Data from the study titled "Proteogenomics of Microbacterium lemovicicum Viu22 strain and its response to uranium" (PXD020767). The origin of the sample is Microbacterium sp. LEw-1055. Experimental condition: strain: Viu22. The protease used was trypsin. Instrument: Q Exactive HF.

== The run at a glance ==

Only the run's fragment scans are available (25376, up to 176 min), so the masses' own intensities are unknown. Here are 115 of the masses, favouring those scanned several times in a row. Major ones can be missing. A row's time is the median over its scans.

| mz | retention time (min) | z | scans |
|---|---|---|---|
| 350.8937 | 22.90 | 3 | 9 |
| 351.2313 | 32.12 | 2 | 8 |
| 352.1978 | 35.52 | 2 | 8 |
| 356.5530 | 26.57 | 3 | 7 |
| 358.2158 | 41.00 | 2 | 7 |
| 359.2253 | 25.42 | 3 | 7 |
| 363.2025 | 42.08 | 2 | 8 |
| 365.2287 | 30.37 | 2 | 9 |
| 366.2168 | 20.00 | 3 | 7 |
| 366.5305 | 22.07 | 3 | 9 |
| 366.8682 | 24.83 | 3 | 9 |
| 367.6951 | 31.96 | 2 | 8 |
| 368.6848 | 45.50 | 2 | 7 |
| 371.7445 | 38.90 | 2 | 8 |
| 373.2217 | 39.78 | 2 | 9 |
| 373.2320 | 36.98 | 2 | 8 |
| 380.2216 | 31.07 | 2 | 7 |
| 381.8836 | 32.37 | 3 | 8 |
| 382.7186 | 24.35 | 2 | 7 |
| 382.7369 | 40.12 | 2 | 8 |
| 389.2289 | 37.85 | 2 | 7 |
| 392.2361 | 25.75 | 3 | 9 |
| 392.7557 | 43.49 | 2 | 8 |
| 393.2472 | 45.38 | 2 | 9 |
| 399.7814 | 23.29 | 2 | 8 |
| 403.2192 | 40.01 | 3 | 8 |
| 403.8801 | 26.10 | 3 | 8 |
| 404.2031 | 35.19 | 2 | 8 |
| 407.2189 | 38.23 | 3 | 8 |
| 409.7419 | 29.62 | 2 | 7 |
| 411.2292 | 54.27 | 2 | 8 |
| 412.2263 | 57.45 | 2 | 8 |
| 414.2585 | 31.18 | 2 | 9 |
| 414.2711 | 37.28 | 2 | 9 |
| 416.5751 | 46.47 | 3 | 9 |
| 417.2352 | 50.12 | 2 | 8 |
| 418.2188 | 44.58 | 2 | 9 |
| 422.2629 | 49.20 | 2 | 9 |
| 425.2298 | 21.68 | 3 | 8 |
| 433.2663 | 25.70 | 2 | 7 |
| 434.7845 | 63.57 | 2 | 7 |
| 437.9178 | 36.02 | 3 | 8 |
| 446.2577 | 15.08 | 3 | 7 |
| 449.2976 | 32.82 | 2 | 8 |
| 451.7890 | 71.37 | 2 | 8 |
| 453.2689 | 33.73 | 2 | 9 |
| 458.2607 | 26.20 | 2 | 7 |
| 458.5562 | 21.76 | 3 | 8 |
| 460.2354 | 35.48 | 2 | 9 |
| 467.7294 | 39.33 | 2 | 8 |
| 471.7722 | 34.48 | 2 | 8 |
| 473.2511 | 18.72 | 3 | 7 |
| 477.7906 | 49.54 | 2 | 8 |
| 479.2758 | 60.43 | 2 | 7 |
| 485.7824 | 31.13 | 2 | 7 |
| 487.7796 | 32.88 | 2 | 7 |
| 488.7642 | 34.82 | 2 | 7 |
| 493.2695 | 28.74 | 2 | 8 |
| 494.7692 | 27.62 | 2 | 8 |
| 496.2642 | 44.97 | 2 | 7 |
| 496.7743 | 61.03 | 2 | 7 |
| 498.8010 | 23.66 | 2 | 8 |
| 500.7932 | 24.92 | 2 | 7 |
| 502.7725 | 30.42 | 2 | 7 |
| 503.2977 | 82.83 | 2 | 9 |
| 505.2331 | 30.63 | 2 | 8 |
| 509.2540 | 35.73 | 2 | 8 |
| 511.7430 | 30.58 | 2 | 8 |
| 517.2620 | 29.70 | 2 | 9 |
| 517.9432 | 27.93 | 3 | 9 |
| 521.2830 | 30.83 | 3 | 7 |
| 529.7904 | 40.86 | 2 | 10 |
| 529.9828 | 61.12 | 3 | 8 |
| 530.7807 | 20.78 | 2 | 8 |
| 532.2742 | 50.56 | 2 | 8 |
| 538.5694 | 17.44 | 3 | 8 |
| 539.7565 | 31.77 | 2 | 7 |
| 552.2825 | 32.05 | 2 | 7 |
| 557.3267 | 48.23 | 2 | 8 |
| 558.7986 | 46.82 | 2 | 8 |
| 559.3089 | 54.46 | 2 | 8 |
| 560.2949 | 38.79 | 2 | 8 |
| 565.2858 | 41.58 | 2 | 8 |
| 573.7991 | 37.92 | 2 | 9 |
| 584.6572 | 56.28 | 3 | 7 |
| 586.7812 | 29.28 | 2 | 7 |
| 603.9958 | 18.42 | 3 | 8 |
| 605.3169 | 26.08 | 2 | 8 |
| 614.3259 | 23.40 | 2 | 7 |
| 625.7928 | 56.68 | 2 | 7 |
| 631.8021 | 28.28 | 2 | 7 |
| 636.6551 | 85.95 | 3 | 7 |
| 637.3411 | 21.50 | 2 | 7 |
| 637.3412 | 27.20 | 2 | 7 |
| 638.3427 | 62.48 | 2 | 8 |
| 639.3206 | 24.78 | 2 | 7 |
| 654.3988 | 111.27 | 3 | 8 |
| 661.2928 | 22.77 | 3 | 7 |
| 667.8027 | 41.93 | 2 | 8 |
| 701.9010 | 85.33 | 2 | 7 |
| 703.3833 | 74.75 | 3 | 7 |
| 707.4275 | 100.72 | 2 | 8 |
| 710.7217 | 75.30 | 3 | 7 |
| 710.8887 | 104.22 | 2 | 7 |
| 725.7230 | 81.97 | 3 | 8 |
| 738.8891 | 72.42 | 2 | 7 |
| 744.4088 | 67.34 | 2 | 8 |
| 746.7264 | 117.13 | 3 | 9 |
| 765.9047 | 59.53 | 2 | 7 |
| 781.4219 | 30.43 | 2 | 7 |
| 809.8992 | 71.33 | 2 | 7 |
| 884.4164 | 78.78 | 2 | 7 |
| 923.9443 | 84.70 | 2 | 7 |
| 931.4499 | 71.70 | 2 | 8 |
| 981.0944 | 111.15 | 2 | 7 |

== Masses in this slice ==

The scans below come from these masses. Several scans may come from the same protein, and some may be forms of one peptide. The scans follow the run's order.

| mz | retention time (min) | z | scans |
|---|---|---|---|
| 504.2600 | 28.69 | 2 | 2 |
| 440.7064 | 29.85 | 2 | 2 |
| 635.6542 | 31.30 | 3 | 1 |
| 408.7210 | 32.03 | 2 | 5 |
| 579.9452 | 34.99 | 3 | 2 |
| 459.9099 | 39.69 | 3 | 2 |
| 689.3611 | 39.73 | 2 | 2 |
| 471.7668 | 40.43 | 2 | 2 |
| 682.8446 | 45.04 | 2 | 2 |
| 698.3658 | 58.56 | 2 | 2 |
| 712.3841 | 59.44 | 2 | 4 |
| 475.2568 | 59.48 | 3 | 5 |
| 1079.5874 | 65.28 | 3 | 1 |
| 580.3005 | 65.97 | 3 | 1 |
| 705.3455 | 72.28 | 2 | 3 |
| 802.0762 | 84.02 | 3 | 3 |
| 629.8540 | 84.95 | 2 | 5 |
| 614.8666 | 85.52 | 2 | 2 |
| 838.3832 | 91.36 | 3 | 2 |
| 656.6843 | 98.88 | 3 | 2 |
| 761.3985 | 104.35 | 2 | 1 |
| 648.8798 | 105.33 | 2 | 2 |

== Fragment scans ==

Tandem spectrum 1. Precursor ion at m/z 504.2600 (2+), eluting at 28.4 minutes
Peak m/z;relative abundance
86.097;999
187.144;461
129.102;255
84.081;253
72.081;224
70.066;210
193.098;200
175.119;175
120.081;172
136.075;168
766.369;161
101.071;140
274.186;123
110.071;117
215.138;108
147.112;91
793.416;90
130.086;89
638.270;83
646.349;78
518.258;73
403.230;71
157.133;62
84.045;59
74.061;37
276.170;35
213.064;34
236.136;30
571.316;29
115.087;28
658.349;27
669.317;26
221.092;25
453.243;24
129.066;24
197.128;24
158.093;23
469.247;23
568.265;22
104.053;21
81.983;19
Peak identities: y1 = 147.11, y5 = 568.27, y6 = 669.32, y7 = 766.37, b2 = 129.07, y1-H2O = 129.10, y1-NH3 = 130.09, a2 = 101.07, P immonium = 70.07, V immonium = 72.08, T immonium = 74.06, K-NH3 immonium = 84.08, L/I immonium = 86.10
Candidate peptides: {"GALPTDVNAK plus a sodium ion in place of a proton (+21.982 Da), site not determined": "75%"}

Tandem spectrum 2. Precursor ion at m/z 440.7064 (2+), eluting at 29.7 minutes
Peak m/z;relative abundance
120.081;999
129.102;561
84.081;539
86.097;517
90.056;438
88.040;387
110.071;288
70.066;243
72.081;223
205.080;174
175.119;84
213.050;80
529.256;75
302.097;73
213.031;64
Peak identities: y1 = 90.06, y2 = 205.08, b5 = 529.26, internal ADD = 302.10, V immonium = 72.08, K-NH3 immonium = 84.08, D immonium = 88.04, F immonium = 120.08
Candidate peptides: {"KVADDFDA": "90%"}

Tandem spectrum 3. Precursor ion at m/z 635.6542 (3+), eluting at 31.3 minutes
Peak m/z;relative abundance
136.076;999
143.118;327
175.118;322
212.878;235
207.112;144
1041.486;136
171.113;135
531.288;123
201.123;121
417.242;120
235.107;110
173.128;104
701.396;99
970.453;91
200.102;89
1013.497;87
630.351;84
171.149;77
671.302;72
Peak identities: y4 = 417.24, y5 = 531.29, y6 = 630.35, y7 = 701.40, b2 = 171.11, b9 = 970.45, b10 = 1041.49, y2-NH3 = 201.12, a2 = 143.12, a10 = 1013.50, internal AQ = 200.10, internal AY-CO = 207.11, internal AY = 235.11, Y immonium = 136.08
Candidate peptides: {"VAQERADAEAYAVNAQAK": "90%"}

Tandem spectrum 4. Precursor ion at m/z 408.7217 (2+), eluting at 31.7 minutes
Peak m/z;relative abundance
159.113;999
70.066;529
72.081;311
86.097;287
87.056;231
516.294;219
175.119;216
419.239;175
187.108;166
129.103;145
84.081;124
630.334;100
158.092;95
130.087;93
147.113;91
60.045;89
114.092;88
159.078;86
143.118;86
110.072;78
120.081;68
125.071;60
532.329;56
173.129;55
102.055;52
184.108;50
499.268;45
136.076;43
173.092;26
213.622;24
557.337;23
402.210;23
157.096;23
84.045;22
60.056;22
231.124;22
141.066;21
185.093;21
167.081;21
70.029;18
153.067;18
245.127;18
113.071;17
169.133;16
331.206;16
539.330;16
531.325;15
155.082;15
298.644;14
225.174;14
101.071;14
Peak identities: y1 = 175.12, y3 = 419.24, y4 = 516.29, y5 = 630.33, b2 = 187.11, y1-NH3 = 158.09, y3-NH3 = 402.21, y4-NH3 = 499.27, a1 = 60.05, a2 = 159.11, internal PF = 245.13, P immonium = 70.07, V immonium = 72.08, N immonium = 87.06, F immonium = 120.08
Candidate peptides: {"SVNPPFR": "98%"}

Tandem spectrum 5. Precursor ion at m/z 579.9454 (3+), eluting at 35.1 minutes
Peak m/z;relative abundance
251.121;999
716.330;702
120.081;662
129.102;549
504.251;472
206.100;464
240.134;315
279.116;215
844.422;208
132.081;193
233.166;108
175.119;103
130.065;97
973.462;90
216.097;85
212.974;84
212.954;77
Peak identities: y1 = 175.12, y4 = 504.25, y6 = 716.33, y7 = 844.42, y8 = 973.46, b2 = 279.12, a2 = 251.12, internal SQ = 216.10, F immonium = 120.08
Candidate peptides: {"MFLSGASAEKPDSQNR": "90%"}
Source protein: Transcriptional regulator MraZ (mraZ, A0A147F7X4, Microbacterium testaceum)

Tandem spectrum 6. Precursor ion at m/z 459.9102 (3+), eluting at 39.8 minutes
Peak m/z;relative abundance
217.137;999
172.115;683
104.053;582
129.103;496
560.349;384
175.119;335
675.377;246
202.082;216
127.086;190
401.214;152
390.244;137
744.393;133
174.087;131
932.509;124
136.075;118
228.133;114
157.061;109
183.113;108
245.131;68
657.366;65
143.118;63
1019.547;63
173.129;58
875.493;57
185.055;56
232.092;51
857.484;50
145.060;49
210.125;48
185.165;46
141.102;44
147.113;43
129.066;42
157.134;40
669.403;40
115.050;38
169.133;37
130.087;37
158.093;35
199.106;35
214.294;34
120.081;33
Peak identities: y1 = 175.12, y3 = 390.24, y5 = 560.35, y6 = 675.38, y8 = 875.49, y9 = 932.51, y10 = 1019.55, b2 = 245.13, y1-NH3 = 158.09, y6-H2O = 657.37, y8-H2O = 857.48, a2 = 217.14, internal SG = 145.06, internal NS-CO = 174.09, internal NS = 202.08, internal IN = 228.13, internal SGS = 232.09, M immonium = 104.05
Candidate peptides: {"MINSGSLDGLSKR": "99%"}

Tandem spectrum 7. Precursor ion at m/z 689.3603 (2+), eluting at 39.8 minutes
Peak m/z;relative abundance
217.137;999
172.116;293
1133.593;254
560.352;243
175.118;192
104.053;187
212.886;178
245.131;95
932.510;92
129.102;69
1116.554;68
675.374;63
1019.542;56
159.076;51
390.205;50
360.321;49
The same neutral mass as scan 6, at another charge and at about the same time. The peaks in common include that scan's b2, y1, y5, y6, y9 and y10.
Peak identities: y1 = 175.12, y5 = 560.35, y6 = 675.37, y9 = 932.51, y10 = 1019.54, y11 = 1133.59, b2 = 245.13, y11-NH3 = 1116.55, a2 = 217.14, M immonium = 104.05
Candidate peptides: {"MINSGSLDGLSKR": "99%"}

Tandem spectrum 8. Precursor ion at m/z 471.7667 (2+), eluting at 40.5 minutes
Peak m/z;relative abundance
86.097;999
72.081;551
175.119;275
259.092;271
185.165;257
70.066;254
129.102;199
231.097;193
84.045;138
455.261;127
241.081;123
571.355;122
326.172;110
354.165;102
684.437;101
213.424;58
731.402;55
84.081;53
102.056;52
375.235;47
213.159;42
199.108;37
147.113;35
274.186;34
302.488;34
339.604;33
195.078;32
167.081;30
Peak identities: y1 = 175.12, y2 = 274.19, y3 = 375.24, y5 = 571.36, y6 = 684.44, b2 = 259.09, y4-NH3 = 455.26, b2-H2O = 241.08, b3-H2O = 354.17, a1 = 102.06, a2 = 231.10, internal IV-CO = 185.17, internal PT = 199.11, internal IV = 213.16, P immonium = 70.07, V immonium = 72.08, E-H2O immonium = 84.05, L/I immonium = 86.10
Candidate peptides: {"EEIVPTVR": "99%"}

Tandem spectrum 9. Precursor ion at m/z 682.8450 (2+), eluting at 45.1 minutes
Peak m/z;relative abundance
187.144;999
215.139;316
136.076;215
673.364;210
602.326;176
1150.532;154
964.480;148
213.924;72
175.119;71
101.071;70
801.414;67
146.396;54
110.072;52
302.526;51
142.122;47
Peak identities: y1 = 175.12, y6 = 602.33, y7 = 673.36, y8 = 801.41, y9 = 964.48, y11 = 1150.53, b2 = 215.14, a2 = 187.14, Q immonium = 101.07, Y immonium = 136.08
Candidate peptides: {"TIADYQAGVEAAR": "99%"}

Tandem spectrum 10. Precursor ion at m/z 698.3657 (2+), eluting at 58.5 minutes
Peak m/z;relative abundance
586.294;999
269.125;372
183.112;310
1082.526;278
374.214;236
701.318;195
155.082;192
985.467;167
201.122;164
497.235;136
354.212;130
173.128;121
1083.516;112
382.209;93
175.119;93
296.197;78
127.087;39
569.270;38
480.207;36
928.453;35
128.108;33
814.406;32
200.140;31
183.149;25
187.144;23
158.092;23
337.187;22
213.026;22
Peak identities: y1 = 175.12, y3 = 374.21, y5 = 586.29, y6 = 701.32, y7 = 814.41, y8 = 928.45, y9 = 985.47, y10 = 1082.53, b2 = 201.12, y1-NH3 = 158.09, y5-NH3 = 569.27, b2-H2O = 183.11, b3-H2O = 296.20, a2 = 173.13, internal PG-CO = 127.09, internal PG = 155.08, internal PGN = 269.13, internal LPGN = 382.21, internal PGNID = 497.24
Candidate peptides: {"VTLPGNIDPDQAR": "99%"}

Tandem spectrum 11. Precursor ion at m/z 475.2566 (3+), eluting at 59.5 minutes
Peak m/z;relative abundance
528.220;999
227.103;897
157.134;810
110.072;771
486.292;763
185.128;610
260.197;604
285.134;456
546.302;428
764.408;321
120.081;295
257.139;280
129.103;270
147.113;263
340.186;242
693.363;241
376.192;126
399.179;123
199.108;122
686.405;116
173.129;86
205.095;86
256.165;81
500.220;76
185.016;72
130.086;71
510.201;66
Peak identities: y1 = 147.11, y2 = 260.20, y4 = 486.29, y6 = 686.41, b2 = 285.13, b4 = 399.18, b5 = 528.22, y1-H2O = 129.10, y1-NH3 = 130.09, a2 = 257.14, internal EP-CO = 199.11, internal FG = 205.10, internal EP = 227.10, internal EPL = 340.19, H immonium = 110.07, F immonium = 120.08
Candidate peptides: {"HFGGEPLTVPEIK": "99%"}

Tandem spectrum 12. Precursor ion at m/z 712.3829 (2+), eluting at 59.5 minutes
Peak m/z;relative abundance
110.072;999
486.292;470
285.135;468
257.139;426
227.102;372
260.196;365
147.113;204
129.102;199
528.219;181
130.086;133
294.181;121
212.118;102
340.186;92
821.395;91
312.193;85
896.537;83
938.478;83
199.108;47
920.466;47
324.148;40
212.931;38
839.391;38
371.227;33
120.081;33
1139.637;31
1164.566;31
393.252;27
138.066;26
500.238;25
Same neutral mass as scan 11, at another charge and at about the same time. Recurring here: scan 11's b2, b5, y1, y2 and y4.
Peak identities: y1 = 147.11, y2 = 260.20, y4 = 486.29, y8 = 896.54, y11 = 1139.64, b2 = 285.14, b5 = 528.22, b9 = 938.48, b11 = 1164.57, y1-H2O = 129.10, y1-NH3 = 130.09, y3-H2O = 371.23, b3-H2O = 324.15, b8-H2O = 821.40, b9-H2O = 920.47, a2 = 257.14, internal EP-CO = 199.11, internal EP = 227.10, internal PLT-H2O = 294.18, internal PLT = 312.19, internal EPL = 340.19, H immonium = 110.07, F immonium = 120.08
Candidate peptides: {"HFGGEPLTVPEIK": "99%"}

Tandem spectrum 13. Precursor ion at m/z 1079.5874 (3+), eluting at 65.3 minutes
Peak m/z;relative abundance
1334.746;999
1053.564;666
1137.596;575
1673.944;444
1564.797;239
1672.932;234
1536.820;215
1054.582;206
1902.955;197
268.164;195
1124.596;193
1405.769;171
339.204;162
Peak identities: y11 = 1053.56, y12 = 1124.60, y14 = 1334.75, y15 = 1405.77, y18 = 1672.93, b12 = 1137.60, b17 = 1564.80, internal APV = 268.16, internal AAPV = 339.20, y18 13C = 1673.94
Candidate peptides: {"AQRVETPAAAAAPTSAAPVAAPIAPAAAATAPVER": "60%"}

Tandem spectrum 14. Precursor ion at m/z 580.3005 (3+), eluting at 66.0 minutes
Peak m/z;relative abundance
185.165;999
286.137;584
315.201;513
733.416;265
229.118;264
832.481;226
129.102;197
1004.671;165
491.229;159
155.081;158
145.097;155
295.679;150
Peak identities: y7 = 733.42, y8 = 832.48, b2 = 229.12, b3 = 286.14
Candidate peptides: {"IDGMPGAAGHVLSTSLGR": "60%"}

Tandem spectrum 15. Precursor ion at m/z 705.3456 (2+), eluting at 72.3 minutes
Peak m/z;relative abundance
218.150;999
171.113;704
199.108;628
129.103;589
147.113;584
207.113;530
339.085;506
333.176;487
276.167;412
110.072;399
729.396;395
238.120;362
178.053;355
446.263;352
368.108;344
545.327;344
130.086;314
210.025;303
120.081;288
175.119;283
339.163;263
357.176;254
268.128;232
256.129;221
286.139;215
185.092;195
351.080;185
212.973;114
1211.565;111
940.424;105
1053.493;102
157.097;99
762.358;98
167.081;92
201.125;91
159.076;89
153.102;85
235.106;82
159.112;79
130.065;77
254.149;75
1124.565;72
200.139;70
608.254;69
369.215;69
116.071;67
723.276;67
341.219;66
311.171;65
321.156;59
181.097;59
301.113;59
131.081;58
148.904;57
Peak identities: y1 = 175.12, b2 = 171.11, b3 = 286.14, b4 = 357.18, b2-H2O = 153.10, b3-H2O = 268.13, b4-H2O = 339.16, F immonium = 120.08
Candidate peptides: {"AVDAFQAM(+15.99)SQGLR": "60%"}
Source protein: TetR family transcriptional regulator (F6W70_04485, A0AAD3ZZN6, Microbacterium maritypicum), if the peptide is right

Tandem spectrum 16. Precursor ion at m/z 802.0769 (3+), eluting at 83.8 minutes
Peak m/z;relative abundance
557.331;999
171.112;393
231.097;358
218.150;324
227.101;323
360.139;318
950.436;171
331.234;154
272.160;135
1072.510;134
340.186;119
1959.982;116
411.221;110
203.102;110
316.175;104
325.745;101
Peak identities: y2 = 218.15, y3 = 331.23, y5 = 557.33, b2 = 171.11, b3 = 272.16, internal TE-CO = 203.10, internal PE = 227.10, internal TE = 231.10, internal PEL = 340.19, internal TEE = 360.14, internal PELA = 411.22
Candidate peptides: {"AVTEELGGEKIDIVDYDPELAK": "90%"}

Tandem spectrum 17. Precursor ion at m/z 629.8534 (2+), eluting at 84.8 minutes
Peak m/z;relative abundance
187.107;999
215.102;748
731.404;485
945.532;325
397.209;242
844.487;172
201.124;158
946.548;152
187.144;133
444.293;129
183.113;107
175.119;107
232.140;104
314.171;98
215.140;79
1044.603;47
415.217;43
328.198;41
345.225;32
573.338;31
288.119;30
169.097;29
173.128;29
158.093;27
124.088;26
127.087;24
Peak identities: y1 = 175.12, y2 = 232.14, y3 = 345.23, y4 = 444.29, y5 = 573.34, y7 = 731.40, y8 = 844.49, y9 = 945.53, y10 = 1044.60, b2 = 215.10, b3 = 314.17, b4 = 415.22, y1-NH3 = 158.09, y3-NH3 = 328.20, b4-H2O = 397.21, a2 = 187.11, internal VT-CO = 173.13, internal VT-H2O = 183.11, internal TI-CO = 187.14, internal VT = 201.12, internal TI = 215.14, internal TGE = 288.12
Candidate peptides: {"DVVTITGEVLGR": "99%"}

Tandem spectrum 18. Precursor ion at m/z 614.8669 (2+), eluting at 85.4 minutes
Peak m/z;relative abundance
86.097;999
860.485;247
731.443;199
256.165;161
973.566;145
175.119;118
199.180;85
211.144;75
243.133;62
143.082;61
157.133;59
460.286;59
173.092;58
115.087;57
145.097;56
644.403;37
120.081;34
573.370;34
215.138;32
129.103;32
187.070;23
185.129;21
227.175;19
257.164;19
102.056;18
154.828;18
Peak identities: y1 = 175.12, y4 = 460.29, y5 = 573.37, y6 = 644.40, y7 = 731.44, y8 = 860.49, y9 = 973.57, b2 = 143.08, b3 = 256.17, y2-NH3 = 257.16, a2 = 115.09, internal AI-CO = 157.13, internal AI = 185.13, internal IL-CO = 199.18, internal LE-CO = 215.14, internal IL = 227.18, internal LE = 243.13, L/I immonium = 86.10, E immonium = 102.06
Candidate peptides: {"AAILESALSVVR": "99%"}

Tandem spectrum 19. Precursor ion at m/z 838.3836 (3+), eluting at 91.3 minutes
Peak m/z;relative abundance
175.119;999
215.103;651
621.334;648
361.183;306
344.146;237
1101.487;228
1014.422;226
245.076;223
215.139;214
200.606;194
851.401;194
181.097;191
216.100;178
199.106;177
Peak identities: y1 = 175.12, y3 = 361.18, y3^2 = 181.10, y5 = 621.33, y7 = 851.40, y9 = 1101.49, b2 = 215.10, b3 = 344.15, internal PT = 199.11, internal TL = 215.14, internal SQ = 216.10, internal DE = 245.08
Candidate peptides: {"VDELSQPTLNEGESYDDFLADR": "90%"}

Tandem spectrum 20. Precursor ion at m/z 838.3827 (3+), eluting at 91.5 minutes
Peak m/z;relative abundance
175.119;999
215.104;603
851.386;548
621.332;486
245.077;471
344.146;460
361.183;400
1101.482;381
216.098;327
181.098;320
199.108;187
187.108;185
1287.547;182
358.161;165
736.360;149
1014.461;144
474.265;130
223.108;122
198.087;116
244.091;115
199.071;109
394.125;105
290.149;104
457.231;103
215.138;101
The same precursor as scan 19 and at about the same time. Recurring here: scan 19's b2, b3, y1, y3, y3^2, y5, y7 and y9.
Peak identities: y1 = 175.12, y2 = 290.15, y3 = 361.18, y3^2 = 181.10, y4 = 474.27, y5 = 621.33, y6 = 736.36, y7 = 851.39, y8 = 1014.46, y9 = 1101.48, y11 = 1287.55, b2 = 215.10, b3 = 344.15, b4 = 457.23, a2 = 187.11, internal SQ-H2O = 198.09, internal PT = 199.11, internal TL = 215.14, internal SQ = 216.10, internal NE = 244.09, internal DE = 245.08, internal DEL = 358.16, internal YDD = 394.13
Candidate peptides: {"VDELSQPTLNEGESYDDFLADR": "99%"}

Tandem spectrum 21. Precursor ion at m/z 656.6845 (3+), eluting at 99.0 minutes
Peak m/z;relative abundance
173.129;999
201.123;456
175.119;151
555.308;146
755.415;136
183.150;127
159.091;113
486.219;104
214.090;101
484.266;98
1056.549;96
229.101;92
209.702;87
Peak identities: y1 = 175.12, y4 = 484.27, y5 = 555.31, y7 = 755.42, y10 = 1056.55, b2 = 201.12, a2 = 173.13, internal PM = 229.10, internal PMWA = 486.22, W immonium = 159.09
Candidate peptides: {"TVLPMWAISDVTVAATHR": "90%"}

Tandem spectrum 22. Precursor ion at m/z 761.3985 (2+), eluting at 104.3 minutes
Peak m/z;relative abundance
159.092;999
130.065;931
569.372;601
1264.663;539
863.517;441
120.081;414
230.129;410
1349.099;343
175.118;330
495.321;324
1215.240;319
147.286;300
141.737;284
Peak identities: y1 = 175.12, y5 = 569.37, y7 = 863.52, y11 = 1264.66, a2 = 230.13, F immonium = 120.08, W immonium = 159.09
Candidate peptides: {"WATDANFFPIIAR": "90%"}

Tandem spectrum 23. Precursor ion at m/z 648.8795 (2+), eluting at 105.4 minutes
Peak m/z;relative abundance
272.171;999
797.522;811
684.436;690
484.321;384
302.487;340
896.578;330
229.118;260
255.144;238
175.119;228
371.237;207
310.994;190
Peak identities: y1 = 175.12, y2 = 272.17, y3 = 371.24, y4 = 484.32, y6 = 684.44, y7 = 797.52, y8 = 896.58, y2-NH3 = 255.14, internal VE = 229.12
Candidate peptides: {"GDVEVLSLLVPR": "99%"}

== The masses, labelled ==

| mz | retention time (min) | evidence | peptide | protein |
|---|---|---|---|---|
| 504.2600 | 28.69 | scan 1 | GALPTDVNAK and a sodium ion in place of a proton (+21.982 Da), position not fixed by the fragments (uncertain) | - |
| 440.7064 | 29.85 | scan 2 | KVADDFDA | - |
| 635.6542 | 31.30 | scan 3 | VAQERADAEAYAVNAQAK | - |
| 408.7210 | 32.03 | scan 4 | SVNPPFR | - |
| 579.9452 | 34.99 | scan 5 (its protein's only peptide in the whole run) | MFLSGASAEKPDSQNR | mraZ (rests on one peptide) |
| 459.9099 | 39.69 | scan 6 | MINSGSLDGLSKR | - |
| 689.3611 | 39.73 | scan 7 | MINSGSLDGLSKR | - |
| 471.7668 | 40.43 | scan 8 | EEIVPTVR | - |
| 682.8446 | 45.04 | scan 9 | TIADYQAGVEAAR | - |
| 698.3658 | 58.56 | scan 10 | VTLPGNIDPDQAR | - |
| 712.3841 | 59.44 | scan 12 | HFGGEPLTVPEIK | - |
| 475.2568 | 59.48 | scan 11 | HFGGEPLTVPEIK | - |
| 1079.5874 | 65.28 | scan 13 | AQRVETPAAAAAPTSAAPVAAPIAPAAAATAPVER (uncertain) | - |
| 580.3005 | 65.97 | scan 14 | IDGMPGAAGHVLSTSLGR (uncertain) | - |
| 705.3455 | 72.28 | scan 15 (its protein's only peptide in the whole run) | AVDAFQAM(+15.99)SQGLR (uncertain) | TetR family transcriptional regulator (A0AAD3ZZN6), if the peptide is right (rests on one peptide) |
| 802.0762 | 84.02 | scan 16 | AVTEELGGEKIDIVDYDPELAK | - |
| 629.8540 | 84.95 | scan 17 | DVVTITGEVLGR | - |
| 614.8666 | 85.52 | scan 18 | AAILESALSVVR | - |
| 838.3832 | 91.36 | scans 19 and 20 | VDELSQPTLNEGESYDDFLADR | - |
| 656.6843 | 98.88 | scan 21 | TVLPMWAISDVTVAATHR | - |
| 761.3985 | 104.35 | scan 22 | WATDANFFPIIAR | - |
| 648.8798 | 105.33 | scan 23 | GDVEVLSLLVPR | - |